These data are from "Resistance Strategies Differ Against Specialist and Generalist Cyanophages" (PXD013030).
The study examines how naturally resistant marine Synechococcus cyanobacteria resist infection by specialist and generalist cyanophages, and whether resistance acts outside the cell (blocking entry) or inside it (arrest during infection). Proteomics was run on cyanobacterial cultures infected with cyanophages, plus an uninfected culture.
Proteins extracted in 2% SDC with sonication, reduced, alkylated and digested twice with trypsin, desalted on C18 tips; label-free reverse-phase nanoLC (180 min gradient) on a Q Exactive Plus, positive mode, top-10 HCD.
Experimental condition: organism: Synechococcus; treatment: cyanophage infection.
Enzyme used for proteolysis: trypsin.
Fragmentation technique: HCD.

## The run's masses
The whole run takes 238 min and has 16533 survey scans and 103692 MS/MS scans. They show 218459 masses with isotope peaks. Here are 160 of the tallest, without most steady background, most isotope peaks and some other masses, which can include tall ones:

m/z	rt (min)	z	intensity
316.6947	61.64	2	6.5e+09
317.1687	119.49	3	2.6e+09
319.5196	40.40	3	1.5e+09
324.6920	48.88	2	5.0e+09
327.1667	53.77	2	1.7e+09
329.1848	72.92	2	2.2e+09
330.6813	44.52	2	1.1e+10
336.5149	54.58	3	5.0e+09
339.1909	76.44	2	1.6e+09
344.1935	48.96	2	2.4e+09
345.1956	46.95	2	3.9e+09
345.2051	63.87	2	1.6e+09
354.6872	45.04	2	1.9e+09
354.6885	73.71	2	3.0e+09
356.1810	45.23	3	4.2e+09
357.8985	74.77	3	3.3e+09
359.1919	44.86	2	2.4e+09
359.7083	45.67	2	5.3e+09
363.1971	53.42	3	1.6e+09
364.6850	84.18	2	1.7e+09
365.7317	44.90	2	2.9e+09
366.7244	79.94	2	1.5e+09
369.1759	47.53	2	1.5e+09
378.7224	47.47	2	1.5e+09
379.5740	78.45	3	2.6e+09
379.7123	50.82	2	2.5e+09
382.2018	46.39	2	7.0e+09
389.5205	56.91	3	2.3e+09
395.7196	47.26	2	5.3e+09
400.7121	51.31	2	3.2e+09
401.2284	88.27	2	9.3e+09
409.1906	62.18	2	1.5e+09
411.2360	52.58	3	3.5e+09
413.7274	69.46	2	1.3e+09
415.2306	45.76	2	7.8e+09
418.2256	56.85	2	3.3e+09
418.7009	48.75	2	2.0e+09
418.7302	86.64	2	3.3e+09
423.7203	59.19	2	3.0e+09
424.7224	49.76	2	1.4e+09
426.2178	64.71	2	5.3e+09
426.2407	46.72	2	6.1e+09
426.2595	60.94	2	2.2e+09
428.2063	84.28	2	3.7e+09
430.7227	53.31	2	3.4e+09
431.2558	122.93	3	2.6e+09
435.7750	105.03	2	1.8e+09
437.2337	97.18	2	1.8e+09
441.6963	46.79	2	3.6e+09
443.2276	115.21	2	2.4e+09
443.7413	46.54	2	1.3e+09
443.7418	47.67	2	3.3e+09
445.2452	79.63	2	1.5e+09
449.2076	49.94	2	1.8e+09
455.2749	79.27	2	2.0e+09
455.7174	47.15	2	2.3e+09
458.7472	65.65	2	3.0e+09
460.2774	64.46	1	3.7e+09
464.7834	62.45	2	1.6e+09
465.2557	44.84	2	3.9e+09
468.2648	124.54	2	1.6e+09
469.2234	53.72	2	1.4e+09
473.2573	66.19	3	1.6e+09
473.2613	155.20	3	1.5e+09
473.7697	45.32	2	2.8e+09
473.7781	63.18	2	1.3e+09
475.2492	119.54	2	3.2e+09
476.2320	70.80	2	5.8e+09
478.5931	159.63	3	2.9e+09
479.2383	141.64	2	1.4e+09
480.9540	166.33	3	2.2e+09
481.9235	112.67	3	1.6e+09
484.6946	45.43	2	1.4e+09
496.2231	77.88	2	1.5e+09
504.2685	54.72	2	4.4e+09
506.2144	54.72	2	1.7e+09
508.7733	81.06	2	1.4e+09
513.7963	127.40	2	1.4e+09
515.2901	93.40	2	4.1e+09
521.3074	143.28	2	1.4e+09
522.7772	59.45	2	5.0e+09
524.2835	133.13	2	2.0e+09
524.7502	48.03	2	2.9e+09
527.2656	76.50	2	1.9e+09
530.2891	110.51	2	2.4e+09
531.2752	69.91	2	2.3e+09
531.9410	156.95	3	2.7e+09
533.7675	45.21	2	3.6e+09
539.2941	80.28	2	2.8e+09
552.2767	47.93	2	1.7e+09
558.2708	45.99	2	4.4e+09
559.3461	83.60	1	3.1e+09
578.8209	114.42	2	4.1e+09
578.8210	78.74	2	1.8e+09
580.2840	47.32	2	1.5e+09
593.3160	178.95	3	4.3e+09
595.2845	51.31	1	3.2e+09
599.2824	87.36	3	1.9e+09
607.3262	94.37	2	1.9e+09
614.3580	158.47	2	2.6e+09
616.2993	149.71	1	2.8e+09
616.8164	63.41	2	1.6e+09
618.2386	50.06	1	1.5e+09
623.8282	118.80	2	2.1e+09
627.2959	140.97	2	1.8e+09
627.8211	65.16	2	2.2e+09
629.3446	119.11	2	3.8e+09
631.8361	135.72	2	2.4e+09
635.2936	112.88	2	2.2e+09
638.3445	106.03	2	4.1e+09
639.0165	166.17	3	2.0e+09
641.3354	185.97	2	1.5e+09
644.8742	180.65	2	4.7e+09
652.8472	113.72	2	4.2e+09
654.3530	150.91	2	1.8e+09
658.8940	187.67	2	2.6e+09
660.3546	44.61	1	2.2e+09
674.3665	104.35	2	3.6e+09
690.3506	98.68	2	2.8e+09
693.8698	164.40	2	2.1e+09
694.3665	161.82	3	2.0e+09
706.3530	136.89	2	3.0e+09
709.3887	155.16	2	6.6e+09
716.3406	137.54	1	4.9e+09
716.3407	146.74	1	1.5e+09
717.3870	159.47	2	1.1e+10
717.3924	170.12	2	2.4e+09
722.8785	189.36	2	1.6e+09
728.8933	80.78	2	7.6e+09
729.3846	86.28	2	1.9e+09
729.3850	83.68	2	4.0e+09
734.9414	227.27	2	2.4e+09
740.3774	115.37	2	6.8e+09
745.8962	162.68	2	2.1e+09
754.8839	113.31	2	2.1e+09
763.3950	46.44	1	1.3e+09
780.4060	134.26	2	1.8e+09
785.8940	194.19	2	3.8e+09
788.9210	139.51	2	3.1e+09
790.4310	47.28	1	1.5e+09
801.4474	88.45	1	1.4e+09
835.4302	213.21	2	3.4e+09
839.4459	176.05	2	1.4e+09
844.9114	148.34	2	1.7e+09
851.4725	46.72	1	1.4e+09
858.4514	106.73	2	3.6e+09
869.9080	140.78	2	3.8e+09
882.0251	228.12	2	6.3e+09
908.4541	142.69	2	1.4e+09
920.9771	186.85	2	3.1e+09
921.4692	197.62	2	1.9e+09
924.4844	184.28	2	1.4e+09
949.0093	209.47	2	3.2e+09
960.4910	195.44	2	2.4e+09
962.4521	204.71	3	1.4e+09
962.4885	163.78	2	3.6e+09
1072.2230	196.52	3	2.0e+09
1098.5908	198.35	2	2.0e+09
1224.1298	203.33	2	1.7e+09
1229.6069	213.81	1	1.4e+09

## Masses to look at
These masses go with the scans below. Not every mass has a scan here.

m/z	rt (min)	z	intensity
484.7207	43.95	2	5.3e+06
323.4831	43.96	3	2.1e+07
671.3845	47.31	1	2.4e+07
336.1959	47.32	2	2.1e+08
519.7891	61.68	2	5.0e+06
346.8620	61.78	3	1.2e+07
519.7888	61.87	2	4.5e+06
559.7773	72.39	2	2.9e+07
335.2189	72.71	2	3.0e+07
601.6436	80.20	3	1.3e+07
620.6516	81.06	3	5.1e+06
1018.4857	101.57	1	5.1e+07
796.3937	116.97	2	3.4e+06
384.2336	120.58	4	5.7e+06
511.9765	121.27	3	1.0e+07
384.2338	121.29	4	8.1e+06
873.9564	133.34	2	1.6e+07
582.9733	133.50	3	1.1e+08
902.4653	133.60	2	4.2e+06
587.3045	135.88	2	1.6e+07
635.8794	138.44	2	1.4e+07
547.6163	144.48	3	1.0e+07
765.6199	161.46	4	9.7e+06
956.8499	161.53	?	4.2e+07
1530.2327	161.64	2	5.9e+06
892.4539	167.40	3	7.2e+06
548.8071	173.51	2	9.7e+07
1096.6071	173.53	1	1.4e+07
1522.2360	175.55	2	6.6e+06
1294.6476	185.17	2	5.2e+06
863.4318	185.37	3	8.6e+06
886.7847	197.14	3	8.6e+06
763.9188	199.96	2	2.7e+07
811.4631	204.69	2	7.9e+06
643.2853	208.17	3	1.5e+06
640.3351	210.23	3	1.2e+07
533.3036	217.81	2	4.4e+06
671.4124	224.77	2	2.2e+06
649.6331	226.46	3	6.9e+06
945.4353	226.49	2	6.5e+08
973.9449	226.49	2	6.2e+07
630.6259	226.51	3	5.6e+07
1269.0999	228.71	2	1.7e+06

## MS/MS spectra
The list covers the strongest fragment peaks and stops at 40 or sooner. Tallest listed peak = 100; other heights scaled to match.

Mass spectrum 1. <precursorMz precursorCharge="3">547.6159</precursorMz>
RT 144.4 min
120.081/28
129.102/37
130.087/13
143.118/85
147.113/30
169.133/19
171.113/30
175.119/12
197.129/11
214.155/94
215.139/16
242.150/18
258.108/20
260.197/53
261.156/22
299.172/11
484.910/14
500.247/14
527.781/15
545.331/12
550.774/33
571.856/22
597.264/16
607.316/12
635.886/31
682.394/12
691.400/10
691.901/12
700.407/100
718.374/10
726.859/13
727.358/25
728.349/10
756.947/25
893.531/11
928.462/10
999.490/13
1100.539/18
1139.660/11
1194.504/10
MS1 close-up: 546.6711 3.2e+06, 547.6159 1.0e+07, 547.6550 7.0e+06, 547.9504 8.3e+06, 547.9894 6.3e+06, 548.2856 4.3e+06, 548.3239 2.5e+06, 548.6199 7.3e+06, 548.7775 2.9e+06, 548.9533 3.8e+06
Annotated peaks:
147.113  y1
260.197  y2
545.331  y5
682.394  y6
928.462  y8
999.490  y9
500.247  y9²⁺
1100.539  y10
550.774  y10²⁺
607.316  y11²⁺
171.113  b2
299.172  b3
129.102  y1-H2O
130.087  y1-NH3
726.859  y13-H2O²⁺
727.358  y13-NH3²⁺
143.118  a2
197.129  internal IT-H2O
215.139  internal IT
258.108  internal QE
Candidate peptides:
  AVQEITADMHGLDLK | 99%

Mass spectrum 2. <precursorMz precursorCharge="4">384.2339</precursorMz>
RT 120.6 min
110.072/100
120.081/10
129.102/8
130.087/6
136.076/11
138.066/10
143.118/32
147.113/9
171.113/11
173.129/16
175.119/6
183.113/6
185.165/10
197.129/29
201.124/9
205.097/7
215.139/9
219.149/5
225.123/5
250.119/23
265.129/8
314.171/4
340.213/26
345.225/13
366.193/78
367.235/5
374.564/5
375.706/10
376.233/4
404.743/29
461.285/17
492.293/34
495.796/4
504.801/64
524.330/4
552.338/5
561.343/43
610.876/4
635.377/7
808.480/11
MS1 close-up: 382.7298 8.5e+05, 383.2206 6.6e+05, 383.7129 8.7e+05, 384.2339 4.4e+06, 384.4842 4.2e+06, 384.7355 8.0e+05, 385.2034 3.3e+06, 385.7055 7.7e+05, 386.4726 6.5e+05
Annotated peaks:
147.113  y1
376.233  y6²⁺
808.480  y7
404.743  y7²⁺
461.285  y8²⁺
504.801  y9²⁺
561.343  y10²⁺
374.564  y10³⁺
610.876  y11²⁺
314.171  b3
129.102  y1-H2O
130.087  y1-NH3
495.796  y9-H2O²⁺
552.338  y10-H2O²⁺
225.123  b2-H2O
215.139  a2
143.118  internal AV-CO
171.113  internal AV
173.129  internal IS-CO
183.113  internal IS-H2O
201.124  internal IS
110.072  immonium H
Candidate peptides:
  ELAVISIGHRPTLK | 99%

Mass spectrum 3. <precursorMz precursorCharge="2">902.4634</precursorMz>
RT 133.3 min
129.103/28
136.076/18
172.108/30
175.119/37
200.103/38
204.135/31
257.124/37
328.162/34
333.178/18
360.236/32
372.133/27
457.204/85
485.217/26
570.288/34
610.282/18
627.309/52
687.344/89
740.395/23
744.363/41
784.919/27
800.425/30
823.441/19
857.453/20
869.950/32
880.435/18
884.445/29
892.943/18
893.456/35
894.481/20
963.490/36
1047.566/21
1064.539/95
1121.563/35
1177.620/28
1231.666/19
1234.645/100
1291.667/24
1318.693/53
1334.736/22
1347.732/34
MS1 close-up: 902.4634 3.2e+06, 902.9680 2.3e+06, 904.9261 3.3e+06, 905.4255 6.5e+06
Annotated peaks:
175.119  y1
360.236  y3
687.344  y6
800.425  y7
963.490  y8
1064.539  y9
1177.620  y10
1234.645  y11
1347.732  y12
200.103  b2
257.124  b3
328.162  b4
457.204  b5
570.288  b6
627.309  b7
740.395  b8
172.108  a2
893.456  parent-H2O²⁺
136.076  immonium Y
Candidate peptides:
  [+57.0215]-AAGAELGITYLPDDKGR | 70%
  another sequence or form | 30%

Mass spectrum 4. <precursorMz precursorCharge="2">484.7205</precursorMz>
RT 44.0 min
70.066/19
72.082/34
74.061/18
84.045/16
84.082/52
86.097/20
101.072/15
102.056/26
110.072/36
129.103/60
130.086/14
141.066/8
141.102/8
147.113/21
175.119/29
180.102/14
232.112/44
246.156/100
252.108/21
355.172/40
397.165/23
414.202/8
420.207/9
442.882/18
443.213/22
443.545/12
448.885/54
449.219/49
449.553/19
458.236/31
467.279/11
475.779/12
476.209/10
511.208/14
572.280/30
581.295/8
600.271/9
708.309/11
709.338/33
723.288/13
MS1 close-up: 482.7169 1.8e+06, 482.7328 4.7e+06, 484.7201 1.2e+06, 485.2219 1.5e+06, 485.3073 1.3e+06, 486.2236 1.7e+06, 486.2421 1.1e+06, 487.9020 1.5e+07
Annotated peaks:
175.119  y1
246.156  y2
458.236  y4
572.280  y5
709.338  y6
355.172  y6²⁺
397.165  b3
511.208  b4
723.288  b6
232.112  a2
476.209  parent-NH3²⁺
252.108  internal HN
70.066  immonium P
72.082  immonium V
110.072  immonium H
Candidate peptides:
  C[+57.0215]VHNPDAR | 90%

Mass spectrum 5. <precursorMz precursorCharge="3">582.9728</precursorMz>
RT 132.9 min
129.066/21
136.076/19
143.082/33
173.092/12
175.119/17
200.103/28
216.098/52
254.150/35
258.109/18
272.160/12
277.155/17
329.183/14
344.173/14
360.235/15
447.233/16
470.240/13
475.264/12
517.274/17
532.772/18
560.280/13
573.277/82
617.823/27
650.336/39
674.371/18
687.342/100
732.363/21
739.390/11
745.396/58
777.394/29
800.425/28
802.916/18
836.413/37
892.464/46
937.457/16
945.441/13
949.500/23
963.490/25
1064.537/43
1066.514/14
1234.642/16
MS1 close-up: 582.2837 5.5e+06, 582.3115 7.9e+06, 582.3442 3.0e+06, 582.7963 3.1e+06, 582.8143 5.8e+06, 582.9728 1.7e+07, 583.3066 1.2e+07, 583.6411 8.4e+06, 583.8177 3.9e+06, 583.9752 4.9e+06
Annotated peaks:
175.119  y1
360.235  y3
475.264  y4
687.342  y6
344.173  y6²⁺
800.425  y7
963.490  y8
1064.537  y9
532.772  y9²⁺
1234.642  y11
617.823  y11²⁺
674.371  y12²⁺
802.916  y15²⁺
143.082  b2
200.103  b3
129.066  internal AG
258.109  internal GAE
277.155  internal YL
136.076  immonium Y
Candidate peptides:
  AAGAELGITYLPDDKGR | 99%
Probable second peptide in the scan: GTIFGLQTNGR (2+), giving b3 272.160, y4 447.233, y7 745.396, y8 892.464

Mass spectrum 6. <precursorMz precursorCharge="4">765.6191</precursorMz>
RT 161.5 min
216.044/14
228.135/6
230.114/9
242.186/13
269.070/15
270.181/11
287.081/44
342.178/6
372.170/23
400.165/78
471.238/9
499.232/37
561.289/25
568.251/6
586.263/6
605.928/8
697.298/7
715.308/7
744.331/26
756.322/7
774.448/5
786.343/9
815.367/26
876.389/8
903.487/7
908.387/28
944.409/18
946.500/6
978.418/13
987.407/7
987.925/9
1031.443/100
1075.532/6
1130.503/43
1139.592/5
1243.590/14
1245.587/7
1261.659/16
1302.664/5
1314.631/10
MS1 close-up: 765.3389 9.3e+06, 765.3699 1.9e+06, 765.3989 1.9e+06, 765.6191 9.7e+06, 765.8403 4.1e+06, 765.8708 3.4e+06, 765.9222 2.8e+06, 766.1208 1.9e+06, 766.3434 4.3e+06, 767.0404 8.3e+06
Annotated peaks:
561.289  y5
908.387  y16²⁺
605.928  y16³⁺
987.407  y18²⁺
876.389  y16-CH4SO²⁺
978.418  y18-H2O²⁺
Candidate peptides:
  GLTQVLSTATLGTPSDAQEM[+15.9949]DDLHPSTEK selected as M+1 | 25%
  another sequence or form | 75%

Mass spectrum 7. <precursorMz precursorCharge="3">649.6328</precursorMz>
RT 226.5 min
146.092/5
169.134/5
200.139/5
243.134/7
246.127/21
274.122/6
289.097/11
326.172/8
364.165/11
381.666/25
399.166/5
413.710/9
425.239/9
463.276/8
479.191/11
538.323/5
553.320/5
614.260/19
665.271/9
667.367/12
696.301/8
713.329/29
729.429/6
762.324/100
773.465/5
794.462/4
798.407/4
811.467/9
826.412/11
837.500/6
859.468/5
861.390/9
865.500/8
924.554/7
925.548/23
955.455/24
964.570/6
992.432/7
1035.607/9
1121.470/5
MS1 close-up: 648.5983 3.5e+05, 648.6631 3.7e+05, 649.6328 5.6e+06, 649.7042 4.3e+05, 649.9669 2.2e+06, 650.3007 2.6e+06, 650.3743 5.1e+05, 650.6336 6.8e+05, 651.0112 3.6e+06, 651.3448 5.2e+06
Annotated peaks:
364.165  y3
479.191  y4
665.271  y5
762.324  y6
381.666  y6²⁺
861.390  y7
992.432  y8
1121.470  y9
289.097  b2
614.260  b5
713.329  b6
826.412  b7
955.455  b8
243.134  internal LE
326.172  internal PLD
399.166  internal PWD
425.239  internal PLDV
538.323  internal PLDVL
667.367  internal PLDVLE
Candidate peptides:
  [+57.0215]-AC[+57.0215]PLDVLEMVPWDGC[+57.0215]K | 85%
  another sequence or form | 15%

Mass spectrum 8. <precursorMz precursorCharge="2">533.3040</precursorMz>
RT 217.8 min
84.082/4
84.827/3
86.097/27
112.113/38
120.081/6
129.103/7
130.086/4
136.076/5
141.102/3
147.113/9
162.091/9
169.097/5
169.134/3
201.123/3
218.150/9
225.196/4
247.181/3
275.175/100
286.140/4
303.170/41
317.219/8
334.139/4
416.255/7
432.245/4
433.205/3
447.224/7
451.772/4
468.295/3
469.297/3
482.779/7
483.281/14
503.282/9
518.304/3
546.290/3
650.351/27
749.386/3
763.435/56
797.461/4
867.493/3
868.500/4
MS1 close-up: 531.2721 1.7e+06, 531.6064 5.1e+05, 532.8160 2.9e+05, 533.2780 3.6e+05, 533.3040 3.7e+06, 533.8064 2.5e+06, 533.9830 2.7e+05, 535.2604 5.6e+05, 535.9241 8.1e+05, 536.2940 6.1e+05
Annotated peaks:
147.113  y1
218.150  y2
317.219  y3
432.245  y4
503.282  y5
650.351  y6
763.435  y7
303.170  b2
416.255  b3
749.386  b6
129.103  y1-H2O
130.086  y1-NH3
201.123  y2-NH3
162.091  a1
275.175  a2
286.140  internal ADV
334.139  internal FAD
433.205  internal FADV
447.224  internal LFAD
84.082  immonium K-NH3
86.097  immonium L/I
120.081  immonium F
136.076  immonium Y
Candidate peptides:
  [+26.0157]-YLLFADVAK | 75%
  another sequence or form | 25%

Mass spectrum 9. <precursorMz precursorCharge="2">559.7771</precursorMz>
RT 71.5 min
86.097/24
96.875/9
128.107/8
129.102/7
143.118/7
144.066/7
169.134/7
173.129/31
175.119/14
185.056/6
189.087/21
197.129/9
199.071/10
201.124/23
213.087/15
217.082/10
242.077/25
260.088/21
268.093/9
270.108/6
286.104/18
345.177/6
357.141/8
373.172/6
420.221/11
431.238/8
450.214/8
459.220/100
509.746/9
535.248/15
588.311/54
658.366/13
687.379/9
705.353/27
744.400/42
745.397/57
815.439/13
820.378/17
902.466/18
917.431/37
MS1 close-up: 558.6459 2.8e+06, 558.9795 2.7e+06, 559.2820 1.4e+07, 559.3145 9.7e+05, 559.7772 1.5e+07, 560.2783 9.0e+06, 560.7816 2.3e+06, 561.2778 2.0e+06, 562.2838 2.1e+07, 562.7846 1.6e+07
Annotated peaks:
175.119  y1
588.311  y5
687.379  y6
744.400  y7
815.439  y8
902.466  y9
217.082  b2
199.071  b2-H2O
286.104  b3-H2O
357.141  b4-H2O
189.087  a2
86.097  immonium L/I
Candidate peptides:
  DTSAGVGLQDR | 99%

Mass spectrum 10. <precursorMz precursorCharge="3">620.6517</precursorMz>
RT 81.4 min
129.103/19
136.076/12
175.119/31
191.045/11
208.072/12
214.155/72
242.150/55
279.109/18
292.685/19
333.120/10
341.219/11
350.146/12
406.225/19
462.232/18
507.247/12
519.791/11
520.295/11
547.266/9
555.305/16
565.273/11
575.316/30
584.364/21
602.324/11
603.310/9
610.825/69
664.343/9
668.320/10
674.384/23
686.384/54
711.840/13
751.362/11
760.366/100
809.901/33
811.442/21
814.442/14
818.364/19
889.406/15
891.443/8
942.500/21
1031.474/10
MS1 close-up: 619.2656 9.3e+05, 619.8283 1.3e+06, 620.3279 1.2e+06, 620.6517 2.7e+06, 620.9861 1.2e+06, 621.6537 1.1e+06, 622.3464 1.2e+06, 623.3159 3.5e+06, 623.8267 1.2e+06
Annotated peaks:
175.119  y1
891.443  y7
668.320  y13²⁺
711.840  y14²⁺
760.366  y15²⁺
507.247  y15³⁺
809.901  y16²⁺
242.150  b2
341.219  b3
751.362  y15-H2O²⁺
214.155  a2
Candidate peptides:
  [+57.0215]-AIVPSGASTGAHEAHELR | 30%
  another sequence or form | 70%

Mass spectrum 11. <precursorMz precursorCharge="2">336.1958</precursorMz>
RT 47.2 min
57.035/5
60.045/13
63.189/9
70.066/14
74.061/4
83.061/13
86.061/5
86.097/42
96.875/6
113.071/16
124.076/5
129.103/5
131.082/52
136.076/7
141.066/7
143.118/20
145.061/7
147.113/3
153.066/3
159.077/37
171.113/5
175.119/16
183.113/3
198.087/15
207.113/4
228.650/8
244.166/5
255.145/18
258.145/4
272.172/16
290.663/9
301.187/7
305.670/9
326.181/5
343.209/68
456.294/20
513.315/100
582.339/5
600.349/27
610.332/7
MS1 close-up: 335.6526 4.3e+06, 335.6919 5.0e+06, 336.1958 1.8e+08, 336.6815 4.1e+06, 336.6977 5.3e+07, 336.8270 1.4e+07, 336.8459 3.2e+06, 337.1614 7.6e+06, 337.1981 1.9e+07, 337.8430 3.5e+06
Annotated peaks:
175.119  y1
272.172  y2
343.209  y3
456.294  y4
228.650  y4²⁺
513.315  y5
600.349  y6
159.077  b2
255.145  y2-NH3
326.181  y3-NH3
582.339  y6-H2O
141.066  b2-H2O
198.087  b3-H2O
131.082  a2
143.118  internal GI-CO
145.061  internal SG
171.113  internal GI
258.145  internal SGI
60.045  immonium S
70.066  immonium P
86.097  immonium L/I
Candidate peptides:
  ASGIAPR | 99%

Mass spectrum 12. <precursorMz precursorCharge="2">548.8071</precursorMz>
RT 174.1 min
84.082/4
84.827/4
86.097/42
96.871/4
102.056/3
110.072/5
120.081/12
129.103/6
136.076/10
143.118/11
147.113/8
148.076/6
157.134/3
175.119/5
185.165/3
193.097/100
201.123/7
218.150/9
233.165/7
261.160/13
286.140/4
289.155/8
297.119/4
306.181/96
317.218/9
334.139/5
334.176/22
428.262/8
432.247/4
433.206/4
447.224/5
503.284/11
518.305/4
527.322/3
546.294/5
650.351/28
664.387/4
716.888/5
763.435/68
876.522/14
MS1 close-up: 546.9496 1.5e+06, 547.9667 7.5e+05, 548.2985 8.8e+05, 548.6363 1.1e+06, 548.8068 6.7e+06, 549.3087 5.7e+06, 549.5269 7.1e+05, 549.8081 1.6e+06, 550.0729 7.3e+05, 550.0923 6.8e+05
Annotated peaks:
147.113  y1
218.150  y2
317.218  y3
432.247  y4
503.284  y5
650.351  y6
763.435  y7
876.522  y8
334.176  b2
129.103  y1-H2O
201.123  y2-NH3
193.097  a1
306.181  a2
233.165  internal LF-CO
261.160  internal LF
286.140  internal ADV
334.139  internal FAD
433.206  internal FADV
447.224  internal LFAD
84.082  immonium K-NH3
86.097  immonium L/I
120.081  immonium F
136.076  immonium Y
Candidate peptides:
  [+57.0215]-YLLFADVAK | 85%
  another sequence or form | 15%

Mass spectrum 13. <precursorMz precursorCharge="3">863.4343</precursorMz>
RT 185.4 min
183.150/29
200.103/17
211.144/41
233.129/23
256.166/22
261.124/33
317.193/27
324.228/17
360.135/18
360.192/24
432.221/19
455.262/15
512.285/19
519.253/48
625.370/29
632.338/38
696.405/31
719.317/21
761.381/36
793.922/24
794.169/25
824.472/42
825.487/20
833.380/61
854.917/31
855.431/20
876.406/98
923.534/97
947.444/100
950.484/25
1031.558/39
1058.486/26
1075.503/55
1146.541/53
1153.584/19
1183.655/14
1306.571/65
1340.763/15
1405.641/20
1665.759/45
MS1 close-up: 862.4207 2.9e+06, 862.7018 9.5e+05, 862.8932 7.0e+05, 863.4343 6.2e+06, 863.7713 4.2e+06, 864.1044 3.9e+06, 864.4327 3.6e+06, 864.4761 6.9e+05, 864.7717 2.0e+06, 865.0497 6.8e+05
Annotated peaks:
317.193  y3
432.221  y4
519.253  y5
632.338  y6
761.381  y7
876.406  y8
947.444  y9
1075.503  y10
1146.541  y11
1306.571  y12
1405.641  y13
1665.759  y15
833.380  y15²⁺
256.166  b3
455.262  b6
512.285  b7
625.370  b8
696.405  b9
824.472  b10
923.534  b11
1183.655  b13
1058.486  y10-NH3
200.103  internal AQ
233.129  internal PY-CO
261.124  internal PY
360.135  internal C[+57.0215]AQ
360.192  internal VPY
719.317  internal PYVC[+57.0215]AQ
Candidate peptides:
  AALAGAGLAQVPYVC[+57.0215]AQADELSDAAR | 99%

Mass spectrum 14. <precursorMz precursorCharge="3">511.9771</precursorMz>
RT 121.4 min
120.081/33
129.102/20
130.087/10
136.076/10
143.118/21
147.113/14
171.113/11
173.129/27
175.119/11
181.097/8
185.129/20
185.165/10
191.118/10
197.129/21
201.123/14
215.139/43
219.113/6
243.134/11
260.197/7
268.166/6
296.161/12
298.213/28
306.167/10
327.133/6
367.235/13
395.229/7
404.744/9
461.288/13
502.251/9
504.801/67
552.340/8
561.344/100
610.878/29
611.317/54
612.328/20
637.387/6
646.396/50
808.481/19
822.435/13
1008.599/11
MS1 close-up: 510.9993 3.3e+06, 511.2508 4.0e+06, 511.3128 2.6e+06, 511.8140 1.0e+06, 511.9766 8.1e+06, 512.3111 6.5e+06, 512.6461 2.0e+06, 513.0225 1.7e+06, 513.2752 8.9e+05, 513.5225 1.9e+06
Same neutral mass as scan 2, at another charge. Shared peaks include scan 2's y1, y7, y7²⁺, y8²⁺, y9²⁺, y10²⁺ and y11²⁺.
Annotated peaks:
147.113  y1
260.197  y2
808.481  y7
404.744  y7²⁺
461.288  y8²⁺
1008.599  y9
504.801  y9²⁺
561.344  y10²⁺
610.878  y11²⁺
646.396  y12²⁺
243.134  b2
129.102  y1-H2O
130.087  y1-NH3
552.340  y10-H2O²⁺
637.387  y12-H2O²⁺
296.161  b3-H2O
395.229  b4-H2O
215.139  a2
143.118  internal AV-CO
171.113  internal AV
173.129  internal IS-CO
185.129  internal LA
201.123  internal IS
Candidate peptides:
  ELAVISIGHRPTLK | 99%

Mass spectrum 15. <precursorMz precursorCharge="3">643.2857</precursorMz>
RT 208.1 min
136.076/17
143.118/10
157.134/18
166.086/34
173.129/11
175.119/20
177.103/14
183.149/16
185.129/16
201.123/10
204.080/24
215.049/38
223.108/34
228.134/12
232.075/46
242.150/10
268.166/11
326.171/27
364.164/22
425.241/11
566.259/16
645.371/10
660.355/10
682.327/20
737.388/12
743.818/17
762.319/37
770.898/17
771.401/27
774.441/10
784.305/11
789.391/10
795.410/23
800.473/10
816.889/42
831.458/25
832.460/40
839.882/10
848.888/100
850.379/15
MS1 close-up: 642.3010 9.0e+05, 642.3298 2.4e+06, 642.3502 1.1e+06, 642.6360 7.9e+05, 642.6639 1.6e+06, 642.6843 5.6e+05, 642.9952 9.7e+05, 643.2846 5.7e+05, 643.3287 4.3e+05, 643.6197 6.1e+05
Annotated peaks:
364.164  y3
762.319  y6
743.818  y12²⁺
848.888  y14²⁺
566.259  y14³⁺
232.075  b2
816.889  y14-CH4SO²⁺
839.882  y14-H2O²⁺
204.080  a2
326.171  internal PLD
425.241  internal PLDV
Candidate peptides:
  AC[+57.0215]PLDVLEM[+15.9949]VPWDGC[+57.0215]K plus a sodium ion in place of a proton (+21.982 Da), site not determined | 40%
  another sequence or form | 60%

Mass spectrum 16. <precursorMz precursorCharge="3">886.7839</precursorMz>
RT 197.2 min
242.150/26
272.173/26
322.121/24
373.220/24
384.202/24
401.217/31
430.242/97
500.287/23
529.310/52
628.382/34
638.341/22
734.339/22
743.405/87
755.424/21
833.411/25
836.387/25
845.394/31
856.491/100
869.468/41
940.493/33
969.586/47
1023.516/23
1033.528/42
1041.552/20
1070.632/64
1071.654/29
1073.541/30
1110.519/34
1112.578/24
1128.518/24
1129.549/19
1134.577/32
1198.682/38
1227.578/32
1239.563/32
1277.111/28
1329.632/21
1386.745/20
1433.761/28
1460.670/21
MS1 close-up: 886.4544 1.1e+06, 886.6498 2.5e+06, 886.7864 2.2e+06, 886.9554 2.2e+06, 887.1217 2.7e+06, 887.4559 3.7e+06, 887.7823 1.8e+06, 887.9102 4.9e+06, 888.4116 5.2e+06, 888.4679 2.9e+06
Annotated peaks:
373.220  y3
430.242  y4
529.310  y5
628.382  y6
743.405  y7
856.491  y8
969.586  y9
1070.632  y10
1198.682  y11
1386.745  y13
384.202  b3
940.493  b9
1112.578  b11
1329.632  b13
1460.670  b14
845.394  b16²⁺
836.387  b16-H2O²⁺
1134.577  b22-H2O²⁺
Candidate peptides:
  VFHPTSSLATAC[+57.0215]GMQTLIDVVGPTR | 99%

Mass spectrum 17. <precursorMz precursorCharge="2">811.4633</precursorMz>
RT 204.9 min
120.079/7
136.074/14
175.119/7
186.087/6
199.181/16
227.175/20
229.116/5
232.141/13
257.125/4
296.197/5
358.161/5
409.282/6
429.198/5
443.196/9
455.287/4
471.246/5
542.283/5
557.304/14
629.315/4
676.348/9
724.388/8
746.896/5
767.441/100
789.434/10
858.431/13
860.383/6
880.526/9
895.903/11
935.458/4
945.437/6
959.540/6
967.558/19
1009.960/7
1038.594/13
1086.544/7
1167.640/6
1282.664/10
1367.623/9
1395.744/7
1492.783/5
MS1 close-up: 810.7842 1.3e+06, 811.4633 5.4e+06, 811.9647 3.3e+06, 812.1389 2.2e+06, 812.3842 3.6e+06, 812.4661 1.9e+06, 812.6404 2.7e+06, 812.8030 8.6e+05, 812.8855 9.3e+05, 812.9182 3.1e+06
Annotated peaks:
175.119  y1
232.141  y2
557.304  y5
767.441  y7
880.526  y8
967.558  y9
1038.594  y10
1167.640  y11
1282.664  y12
1395.744  y13
227.175  b2
455.287  b4
724.388  b7-H2O
199.181  a2
229.116  internal LD
358.161  internal LDE
429.198  internal LDEA
471.246  internal LLDE
Candidate peptides:
  LLLDEASIPLPLDGR | 99%

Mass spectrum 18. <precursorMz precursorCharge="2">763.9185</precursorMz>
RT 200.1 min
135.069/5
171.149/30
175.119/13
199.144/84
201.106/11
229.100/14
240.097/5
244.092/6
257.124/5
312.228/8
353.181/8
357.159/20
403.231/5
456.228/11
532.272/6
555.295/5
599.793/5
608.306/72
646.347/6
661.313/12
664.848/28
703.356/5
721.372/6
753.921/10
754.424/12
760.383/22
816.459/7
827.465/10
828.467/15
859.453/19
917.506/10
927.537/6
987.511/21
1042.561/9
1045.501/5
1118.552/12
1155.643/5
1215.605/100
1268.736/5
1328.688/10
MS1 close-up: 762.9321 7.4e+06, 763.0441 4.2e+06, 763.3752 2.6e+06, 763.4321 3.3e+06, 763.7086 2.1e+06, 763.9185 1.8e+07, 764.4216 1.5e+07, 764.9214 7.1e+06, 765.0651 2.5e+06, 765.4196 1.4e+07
Annotated peaks:
175.119  y1
403.231  y3
532.272  y4
661.313  y5
760.383  y6
859.453  y7
987.511  y8
1118.552  y9
1215.605  y10
608.306  y10²⁺
1328.688  y11
664.848  y11²⁺
199.144  b2
312.228  b3
599.793  y10-NH3²⁺
171.149  a2
201.106  internal PM-CO
229.100  internal PM
357.159  internal PMQ
456.228  internal PMQV
555.295  internal PMQVV
Candidate peptides:
  VVIPMQVVEEIDR | 99%

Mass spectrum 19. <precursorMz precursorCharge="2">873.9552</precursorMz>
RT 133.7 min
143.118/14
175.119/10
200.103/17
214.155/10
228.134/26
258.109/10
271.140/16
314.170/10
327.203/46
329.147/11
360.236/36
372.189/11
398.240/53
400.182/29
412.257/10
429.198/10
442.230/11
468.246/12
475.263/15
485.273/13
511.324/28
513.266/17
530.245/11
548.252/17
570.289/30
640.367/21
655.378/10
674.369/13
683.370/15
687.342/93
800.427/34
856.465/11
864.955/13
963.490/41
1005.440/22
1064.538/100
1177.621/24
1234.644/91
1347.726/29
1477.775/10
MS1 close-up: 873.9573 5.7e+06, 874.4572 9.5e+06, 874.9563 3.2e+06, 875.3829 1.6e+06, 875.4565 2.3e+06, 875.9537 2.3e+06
Same neutral mass as scan 5, in a different charge state. The peaks in common include scan 5's y3, y4, y6, y7, y8, y9, y11 and y12²⁺.
Annotated peaks:
175.119  y1
360.236  y3
475.263  y4
687.342  y6
800.427  y7
963.490  y8
1064.538  y9
1177.621  y10
1234.644  y11
1347.726  y12
674.369  y12²⁺
200.103  b3
271.140  b4
400.182  b5
513.266  b6
570.289  b7
683.370  b8
372.189  a5
485.273  a6
655.378  a8
864.955  parent-H2O²⁺
258.109  internal GAE
314.170  internal AEL
329.147  internal AGAE
Candidate peptides:
  AAGAELGITYLPDDKGR | 99%

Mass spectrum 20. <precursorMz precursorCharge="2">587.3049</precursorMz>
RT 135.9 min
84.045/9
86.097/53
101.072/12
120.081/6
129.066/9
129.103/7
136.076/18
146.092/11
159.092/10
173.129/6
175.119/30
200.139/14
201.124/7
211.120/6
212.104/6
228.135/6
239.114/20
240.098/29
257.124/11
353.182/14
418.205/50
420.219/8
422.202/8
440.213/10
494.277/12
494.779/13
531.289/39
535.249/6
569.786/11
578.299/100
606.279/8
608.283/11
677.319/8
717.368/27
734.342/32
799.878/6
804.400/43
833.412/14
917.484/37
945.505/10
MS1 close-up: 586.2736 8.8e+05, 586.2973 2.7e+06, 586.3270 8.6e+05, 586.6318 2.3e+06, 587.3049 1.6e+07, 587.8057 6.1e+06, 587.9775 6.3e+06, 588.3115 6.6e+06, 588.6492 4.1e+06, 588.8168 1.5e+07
Annotated peaks:
175.119  y1
418.205  y4
531.289  y5
717.368  y6
804.400  y7
917.484  y8
257.124  b2
239.114  b2-H2O
240.098  b2-NH3
353.182  b3-NH3
440.213  b4-NH3
101.072  a1
578.299  parent-H2O²⁺
129.066  internal GA
173.129  internal LS-CO
201.124  internal LS
84.045  immonium Q-NH3
86.097  immonium L/I
159.092  immonium W
Candidate peptides:
  QQLSWLGADR | 99%

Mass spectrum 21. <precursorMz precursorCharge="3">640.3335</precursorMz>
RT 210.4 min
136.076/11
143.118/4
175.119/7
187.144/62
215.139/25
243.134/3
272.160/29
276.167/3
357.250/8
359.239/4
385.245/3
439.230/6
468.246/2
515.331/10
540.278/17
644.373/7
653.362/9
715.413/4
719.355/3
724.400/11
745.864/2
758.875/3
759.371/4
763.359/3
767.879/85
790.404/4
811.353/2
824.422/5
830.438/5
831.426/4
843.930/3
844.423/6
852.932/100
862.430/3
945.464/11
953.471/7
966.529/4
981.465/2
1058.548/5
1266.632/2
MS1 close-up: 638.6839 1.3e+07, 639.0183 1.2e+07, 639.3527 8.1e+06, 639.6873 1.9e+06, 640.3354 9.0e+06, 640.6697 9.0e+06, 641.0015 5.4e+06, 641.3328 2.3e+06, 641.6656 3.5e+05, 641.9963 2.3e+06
Annotated peaks: nothing assigned
Candidate peptides: unassigned

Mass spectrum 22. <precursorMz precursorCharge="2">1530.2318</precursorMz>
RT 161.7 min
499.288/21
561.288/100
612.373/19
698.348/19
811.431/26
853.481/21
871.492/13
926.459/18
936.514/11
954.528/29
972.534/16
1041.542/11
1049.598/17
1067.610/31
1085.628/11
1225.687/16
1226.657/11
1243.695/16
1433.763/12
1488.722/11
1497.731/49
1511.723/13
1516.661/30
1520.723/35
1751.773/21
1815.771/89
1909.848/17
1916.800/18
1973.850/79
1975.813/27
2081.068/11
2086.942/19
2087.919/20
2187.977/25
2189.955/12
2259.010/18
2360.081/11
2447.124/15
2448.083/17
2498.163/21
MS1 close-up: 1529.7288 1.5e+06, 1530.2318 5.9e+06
Annotated peaks:
561.288  y5
698.348  y6
811.431  y7
926.459  y8
1516.661  y13
1815.771  y16
1916.800  y17
1973.850  y18
2086.942  y19
2187.977  y20
2259.010  y21
2360.081  y22
499.288  b5
612.373  b6
871.492  b9
972.534  b10
1085.628  b11
1243.695  b13
2498.163  b24
1751.773  y16-CH4SO
1909.848  y18-CH4SO
853.481  b9-H2O
954.528  b10-H2O
1067.610  b11-H2O
1225.687  b13-H2O
1226.657  b13-NH3
1497.731  parent-CH4SO²⁺
1520.723  parent-H2O²⁺
Candidate peptides:
  GLTQVLSTATLGTPSDAQEM[+15.9949]DDLHPSTEK selected as M+1 | 99%

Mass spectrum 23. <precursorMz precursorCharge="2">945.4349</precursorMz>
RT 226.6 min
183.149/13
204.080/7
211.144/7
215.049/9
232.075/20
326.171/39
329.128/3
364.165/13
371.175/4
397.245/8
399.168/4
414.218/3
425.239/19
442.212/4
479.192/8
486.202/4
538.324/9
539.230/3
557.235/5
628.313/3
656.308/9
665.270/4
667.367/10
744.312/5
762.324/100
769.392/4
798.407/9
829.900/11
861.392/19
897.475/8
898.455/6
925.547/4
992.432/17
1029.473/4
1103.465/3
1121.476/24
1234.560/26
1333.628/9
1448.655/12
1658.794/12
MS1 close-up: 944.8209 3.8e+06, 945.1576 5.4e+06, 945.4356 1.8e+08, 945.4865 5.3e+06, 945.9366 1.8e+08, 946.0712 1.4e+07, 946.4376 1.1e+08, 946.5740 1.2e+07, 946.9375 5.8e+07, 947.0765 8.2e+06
Against scan 7, the neutral mass is about 57.02 Da lighter. Shared peaks include scan 7's y3, y4, y5, y6, y7, y8 and y9. Moved by the same mass: that scan's b2 to 232.075, b5 to 557.235, b6 to 656.308, b7 to 769.392.
Annotated peaks:
364.165  y3
479.192  y4
665.270  y5
762.324  y6
861.392  y7
992.432  y8
1121.476  y9
1234.560  y10
1333.628  y11
1448.655  y12
1658.794  y14
829.900  y14²⁺
232.075  b2
329.128  b3
442.212  b4
557.235  b5
656.308  b6
769.392  b7
1029.473  b9
744.312  y6-H2O
1103.465  y9-H2O
539.230  b5-H2O
204.080  a2
414.218  a4
628.313  a6
183.149  internal PL-CO
211.144  internal PL
326.171  internal PLD
371.175  internal C[+57.0215]PL
399.168  internal PWD
425.239  internal PLDV
486.202  internal C[+57.0215]PLD
538.324  internal PLDVL
667.367  internal PLDVLE
Candidate peptides:
  AC[+57.0215]PLDVLEMVPWDGC[+57.0215]K | 99%

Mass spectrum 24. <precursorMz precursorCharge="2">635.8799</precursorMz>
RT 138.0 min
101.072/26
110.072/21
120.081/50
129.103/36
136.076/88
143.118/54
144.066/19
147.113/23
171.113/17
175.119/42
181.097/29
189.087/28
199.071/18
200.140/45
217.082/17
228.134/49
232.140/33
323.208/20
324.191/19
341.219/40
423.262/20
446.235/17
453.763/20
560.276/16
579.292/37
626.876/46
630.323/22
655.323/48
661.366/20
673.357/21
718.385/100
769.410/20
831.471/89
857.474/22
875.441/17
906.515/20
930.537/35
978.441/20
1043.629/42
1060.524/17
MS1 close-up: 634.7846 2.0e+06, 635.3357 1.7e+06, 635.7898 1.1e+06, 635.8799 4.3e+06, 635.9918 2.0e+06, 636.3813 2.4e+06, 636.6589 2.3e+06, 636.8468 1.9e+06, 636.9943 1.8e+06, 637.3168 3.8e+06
Annotated peaks:
175.119  y1
232.140  y2
661.366  y7
718.385  y8
831.471  y9
930.537  y10
1043.629  y11
228.134  b2
341.219  b3
323.208  b3-H2O
324.191  b3-NH3
423.262  b4-NH3
101.072  a1
200.140  a2
626.876  parent-H2O²⁺
143.118  internal LG-CO
171.113  internal LG
Candidate peptides:
  QVLVLGGTGTLGR | 99%

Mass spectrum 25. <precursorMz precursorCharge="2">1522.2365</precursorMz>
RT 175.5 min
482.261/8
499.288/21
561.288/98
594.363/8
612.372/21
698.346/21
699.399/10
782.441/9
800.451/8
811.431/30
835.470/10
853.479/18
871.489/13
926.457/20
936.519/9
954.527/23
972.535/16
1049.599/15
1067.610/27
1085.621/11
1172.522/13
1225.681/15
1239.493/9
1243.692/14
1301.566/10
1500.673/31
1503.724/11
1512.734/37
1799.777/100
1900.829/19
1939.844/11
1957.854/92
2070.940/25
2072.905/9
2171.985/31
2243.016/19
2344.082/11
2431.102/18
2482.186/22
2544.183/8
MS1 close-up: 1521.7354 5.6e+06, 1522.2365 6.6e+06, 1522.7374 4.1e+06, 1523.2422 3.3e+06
Annotated peaks:
561.288  y5
698.346  y6
811.431  y7
926.457  y8
1172.522  y10
1301.566  y11
1500.673  y13
1799.777  y16
1900.829  y17
1957.854  y18
2070.940  y19
2171.985  y20
2243.016  y21
2344.082  y22
2431.102  y23
2544.183  y24
499.288  b5
612.372  b6
699.399  b7
800.451  b8
871.489  b9
972.535  b10
1085.621  b11
1243.692  b13
2482.186  b24
1939.844  y18-H2O
482.261  b5-NH3
594.363  b6-H2O
782.441  b8-H2O
853.479  b9-H2O
954.527  b10-H2O
1067.610  b11-H2O
1225.681  b13-H2O
1512.734  parent-H2O²⁺
Candidate peptides:
  GLTQVLSTATLGTPSDAQEMDDLHPSTEK selected as M+1 | 99%

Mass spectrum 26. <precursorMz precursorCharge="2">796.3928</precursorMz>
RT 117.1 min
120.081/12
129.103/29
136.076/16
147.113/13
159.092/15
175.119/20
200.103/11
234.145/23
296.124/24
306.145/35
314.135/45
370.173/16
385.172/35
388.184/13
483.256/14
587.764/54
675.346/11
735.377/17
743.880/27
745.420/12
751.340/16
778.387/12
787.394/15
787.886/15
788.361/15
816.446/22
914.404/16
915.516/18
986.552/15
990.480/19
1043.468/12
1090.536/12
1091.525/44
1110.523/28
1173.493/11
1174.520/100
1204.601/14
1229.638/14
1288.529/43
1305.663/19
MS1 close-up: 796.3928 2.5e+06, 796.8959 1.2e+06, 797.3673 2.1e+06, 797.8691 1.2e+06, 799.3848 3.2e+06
Annotated peaks:
147.113  y1
234.145  y2
990.480  y9
1091.525  y10
1204.601  y11
1305.663  y12
388.184  b4
1174.520  b11
129.103  y1-H2O
743.880  y14-H2O²⁺
370.173  b4-H2O
483.256  b5-H2O
787.394  parent-H2O²⁺
787.886  parent-NH3²⁺
Candidate peptides:
  SAQTLTEDQ[+0.9840]QAALSK | 35%
  SAQTLTEDQQ[+0.9840]AALSK | 30%
  another sequence or form | 35%
The fragments leave the site open.

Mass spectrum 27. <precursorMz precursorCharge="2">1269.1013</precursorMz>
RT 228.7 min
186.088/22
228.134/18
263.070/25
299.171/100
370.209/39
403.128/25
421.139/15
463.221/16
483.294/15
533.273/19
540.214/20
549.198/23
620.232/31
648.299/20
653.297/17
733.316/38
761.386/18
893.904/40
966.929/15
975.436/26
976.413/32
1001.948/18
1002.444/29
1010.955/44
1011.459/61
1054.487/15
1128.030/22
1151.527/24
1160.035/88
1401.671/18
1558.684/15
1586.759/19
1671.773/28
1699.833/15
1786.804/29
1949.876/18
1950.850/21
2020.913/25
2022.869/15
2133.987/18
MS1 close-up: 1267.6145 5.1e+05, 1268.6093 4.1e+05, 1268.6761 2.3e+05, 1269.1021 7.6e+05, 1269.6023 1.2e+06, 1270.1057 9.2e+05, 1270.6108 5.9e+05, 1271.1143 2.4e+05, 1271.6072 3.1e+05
Annotated peaks:
263.070  b2
421.139  b4
549.198  b5
620.232  b6
733.316  b7
976.413  b9
1558.684  b13
1671.773  b14
1786.804  b15
893.904  b15²⁺
1949.876  b16
975.436  b16²⁺
2020.913  b17
1010.955  b17²⁺
2133.987  b18
1160.035  b20²⁺
403.128  b4-H2O
966.929  b16-NH3²⁺
1001.948  b17-H2O²⁺
1002.444  b17-NH3²⁺
1151.527  b20-NH3²⁺
186.088  internal NA
228.134  internal LN
299.171  internal ALN
370.209  internal AINA
463.221  internal LDYA
1011.459  b17²⁺ M+1
Candidate peptides:
  DM[+15.9949]SAQALNEFK[+57.0215]SYLDYAINALS | 70%
  another sequence or form | 30%

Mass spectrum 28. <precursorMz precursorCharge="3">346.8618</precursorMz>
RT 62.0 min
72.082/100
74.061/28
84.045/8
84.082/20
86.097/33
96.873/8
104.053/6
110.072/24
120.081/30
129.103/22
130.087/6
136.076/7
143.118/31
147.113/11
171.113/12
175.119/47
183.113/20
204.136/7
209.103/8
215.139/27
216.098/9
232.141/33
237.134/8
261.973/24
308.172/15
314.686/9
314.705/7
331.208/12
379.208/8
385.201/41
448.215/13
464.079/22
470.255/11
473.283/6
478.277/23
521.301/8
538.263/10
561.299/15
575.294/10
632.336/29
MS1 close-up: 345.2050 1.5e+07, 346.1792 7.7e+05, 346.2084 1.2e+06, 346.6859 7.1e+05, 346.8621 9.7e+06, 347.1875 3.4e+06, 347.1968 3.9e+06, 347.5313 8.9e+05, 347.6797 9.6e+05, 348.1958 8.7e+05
Annotated peaks:
175.119  y1
232.141  y2
448.215  y4
561.299  y5
632.336  y6
385.201  y7²⁺
470.255  y9²⁺
171.113  b2
478.277  b5
216.098  y4-NH3²⁺
143.118  a2
209.103  internal HA
215.139  internal IT
237.134  internal VH
308.172  internal AVH
379.208  internal AVHA
72.082  immonium V
74.061  immonium T
86.097  immonium L/I
110.072  immonium H
Candidate peptides:
  VAVHAITDGR | 99%

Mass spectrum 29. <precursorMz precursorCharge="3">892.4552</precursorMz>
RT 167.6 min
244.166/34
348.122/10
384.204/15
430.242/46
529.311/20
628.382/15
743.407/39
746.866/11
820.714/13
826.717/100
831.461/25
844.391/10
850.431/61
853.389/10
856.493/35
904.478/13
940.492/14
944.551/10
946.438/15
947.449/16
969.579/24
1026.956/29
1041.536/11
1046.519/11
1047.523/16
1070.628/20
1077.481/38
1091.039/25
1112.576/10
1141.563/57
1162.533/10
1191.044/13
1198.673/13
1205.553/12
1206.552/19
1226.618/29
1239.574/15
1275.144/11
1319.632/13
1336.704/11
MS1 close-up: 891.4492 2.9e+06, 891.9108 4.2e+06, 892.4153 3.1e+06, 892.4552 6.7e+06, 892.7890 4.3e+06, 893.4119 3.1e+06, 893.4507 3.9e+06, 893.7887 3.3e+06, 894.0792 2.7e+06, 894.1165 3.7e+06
Annotated peaks:
430.242  y4
529.311  y5
628.382  y6
743.407  y7
856.493  y8
969.579  y9
1070.628  y10
1198.673  y11
384.204  b3
940.492  b9
1041.536  b10
1112.576  b11
853.389  b16²⁺
844.391  b16-H2O²⁺
Candidate peptides:
  VFHPTSSLATAC[+57.0215]GM[+15.9949]QTLIDVVGPTR selected as M+1 | 99%

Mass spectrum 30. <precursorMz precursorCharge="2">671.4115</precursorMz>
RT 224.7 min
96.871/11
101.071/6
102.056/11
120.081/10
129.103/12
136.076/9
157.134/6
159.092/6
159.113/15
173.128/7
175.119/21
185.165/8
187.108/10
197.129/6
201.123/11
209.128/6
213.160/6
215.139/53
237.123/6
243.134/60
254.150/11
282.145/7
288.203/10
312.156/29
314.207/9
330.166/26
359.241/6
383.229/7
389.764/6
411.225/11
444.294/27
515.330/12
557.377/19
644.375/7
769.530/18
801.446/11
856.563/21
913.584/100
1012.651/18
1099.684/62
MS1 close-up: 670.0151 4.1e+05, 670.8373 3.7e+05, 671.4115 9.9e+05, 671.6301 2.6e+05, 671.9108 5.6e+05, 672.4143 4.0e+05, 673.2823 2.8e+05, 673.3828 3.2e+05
Annotated peaks:
175.119  y1
288.203  y2
444.294  y4
557.377  y5
769.530  y7
856.563  y8
913.584  y9
1012.651  y10
1099.684  y11
243.134  b2
330.166  b3
312.156  b3-H2O
411.225  b4-H2O
215.139  a2
159.113  internal SV-CO
185.165  internal VL-CO
187.108  internal SV
213.160  internal VL
102.056  immonium E
Candidate peptides:
  LESVGSVLLGVLR | 99%

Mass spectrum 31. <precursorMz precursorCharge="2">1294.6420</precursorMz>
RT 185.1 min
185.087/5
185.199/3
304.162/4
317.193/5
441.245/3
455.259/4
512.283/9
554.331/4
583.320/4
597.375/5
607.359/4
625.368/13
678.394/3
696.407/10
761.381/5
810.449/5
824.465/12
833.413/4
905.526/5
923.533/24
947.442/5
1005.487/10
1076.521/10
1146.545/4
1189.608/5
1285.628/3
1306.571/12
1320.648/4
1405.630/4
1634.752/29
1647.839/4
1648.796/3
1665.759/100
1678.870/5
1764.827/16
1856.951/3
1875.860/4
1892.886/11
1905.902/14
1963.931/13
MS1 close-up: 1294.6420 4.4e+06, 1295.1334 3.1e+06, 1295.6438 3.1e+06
Same neutral mass as scan 13, at another charge and at about the same time. The peaks in common include that scan's b11, y3, y7, y9, y11, y12, y13 and y15.
Annotated peaks:
317.193  y3
761.381  y7
947.442  y9
1146.545  y11
1306.571  y12
1405.630  y13
1665.759  y15
1764.827  y16
1892.886  y17
1963.931  y18
455.259  b6
512.283  b7
625.368  b8
696.407  b9
824.465  b10
923.533  b11
1875.860  y17-NH3
607.359  b8-H2O
678.394  b9-H2O
905.526  b11-H2O
597.375  a8
Candidate peptides:
  AALAGAGLAQVPYVC[+57.0215]AQADELSDAAR | 90%

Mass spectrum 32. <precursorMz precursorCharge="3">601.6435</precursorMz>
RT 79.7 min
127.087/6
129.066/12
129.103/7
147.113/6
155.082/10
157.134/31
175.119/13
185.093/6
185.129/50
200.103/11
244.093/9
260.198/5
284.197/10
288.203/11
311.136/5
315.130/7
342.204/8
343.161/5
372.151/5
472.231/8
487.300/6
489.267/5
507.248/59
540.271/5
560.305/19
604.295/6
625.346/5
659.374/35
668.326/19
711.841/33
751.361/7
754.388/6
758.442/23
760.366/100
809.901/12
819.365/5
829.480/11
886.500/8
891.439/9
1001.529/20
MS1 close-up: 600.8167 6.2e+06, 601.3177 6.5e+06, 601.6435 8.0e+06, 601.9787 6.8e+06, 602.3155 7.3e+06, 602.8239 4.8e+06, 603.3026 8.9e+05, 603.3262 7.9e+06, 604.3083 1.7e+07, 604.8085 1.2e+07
Annotated peaks:
175.119  y1
288.203  y2
625.346  y5
754.388  y6
891.439  y7
604.295  y11²⁺
668.326  y13²⁺
711.841  y14²⁺
760.366  y15²⁺
507.248  y15³⁺
809.901  y16²⁺
540.271  y16³⁺
185.129  b2
284.197  b3
751.361  y15-H2O²⁺
157.134  a2
129.066  internal GA
185.093  internal PS
Candidate peptides:
  AIVPSGASTGAHEAHELR | 99%

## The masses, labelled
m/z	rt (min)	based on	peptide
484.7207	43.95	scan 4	C[+57.0215]VHNPDAR
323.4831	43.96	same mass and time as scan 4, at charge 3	C[+57.0215]VHNPDAR
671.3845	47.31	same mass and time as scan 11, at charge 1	ASGIAPR
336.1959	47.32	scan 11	ASGIAPR
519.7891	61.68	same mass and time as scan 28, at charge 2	VAVHAITDGR
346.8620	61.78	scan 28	VAVHAITDGR
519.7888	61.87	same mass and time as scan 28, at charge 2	VAVHAITDGR
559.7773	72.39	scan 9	DTSAGVGLQDR
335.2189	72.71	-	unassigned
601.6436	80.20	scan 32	AIVPSGASTGAHEAHELR
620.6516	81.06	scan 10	[+57.0215]-AIVPSGASTGAHEAHELR (only a guess)
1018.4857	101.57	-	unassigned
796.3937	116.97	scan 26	SAQTLTEDQ[+0.9840]QAALSK (only a guess)
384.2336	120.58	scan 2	ELAVISIGHRPTLK
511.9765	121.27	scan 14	ELAVISIGHRPTLK
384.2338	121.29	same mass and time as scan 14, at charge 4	ELAVISIGHRPTLK
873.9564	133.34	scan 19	AAGAELGITYLPDDKGR
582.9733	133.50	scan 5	AAGAELGITYLPDDKGR
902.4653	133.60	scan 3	[+57.0215]-AAGAELGITYLPDDKGR (uncertain)
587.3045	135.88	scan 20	QQLSWLGADR
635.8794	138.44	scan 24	QVLVLGGTGTLGR
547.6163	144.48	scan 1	AVQEITADMHGLDLK
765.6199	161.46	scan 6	GLTQVLSTATLGTPSDAQEM[+15.9949]DDLHPSTEK selected as M+1 (only a guess)
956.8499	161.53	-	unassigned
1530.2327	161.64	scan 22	GLTQVLSTATLGTPSDAQEM[+15.9949]DDLHPSTEK selected as M+1
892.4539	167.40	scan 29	VFHPTSSLATAC[+57.0215]GM[+15.9949]QTLIDVVGPTR selected as M+1
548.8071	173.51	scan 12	[+57.0215]-YLLFADVAK
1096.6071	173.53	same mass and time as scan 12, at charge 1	[+57.0215]-YLLFADVAK
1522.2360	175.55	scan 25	GLTQVLSTATLGTPSDAQEMDDLHPSTEK selected as M+1
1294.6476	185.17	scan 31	AALAGAGLAQVPYVC[+57.0215]AQADELSDAAR
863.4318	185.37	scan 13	AALAGAGLAQVPYVC[+57.0215]AQADELSDAAR
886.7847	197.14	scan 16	VFHPTSSLATAC[+57.0215]GMQTLIDVVGPTR
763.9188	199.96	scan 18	VVIPMQVVEEIDR
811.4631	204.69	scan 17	LLLDEASIPLPLDGR
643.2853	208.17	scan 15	AC[+57.0215]PLDVLEM[+15.9949]VPWDGC[+57.0215]K + a sodium ion in place of a proton (+21.982 Da) (site open) (only a guess)
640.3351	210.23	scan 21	unassigned
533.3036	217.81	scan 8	[+26.0157]-YLLFADVAK (uncertain)
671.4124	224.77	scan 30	LESVGSVLLGVLR
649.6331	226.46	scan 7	[+57.0215]-AC[+57.0215]PLDVLEMVPWDGC[+57.0215]K
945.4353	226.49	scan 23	AC[+57.0215]PLDVLEMVPWDGC[+57.0215]K
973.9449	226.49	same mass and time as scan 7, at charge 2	[+57.0215]-AC[+57.0215]PLDVLEMVPWDGC[+57.0215]K
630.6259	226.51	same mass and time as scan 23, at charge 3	AC[+57.0215]PLDVLEMVPWDGC[+57.0215]K
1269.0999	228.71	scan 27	DM[+15.9949]SAQALNEFK[+57.0215]SYLDYAINALS (uncertain)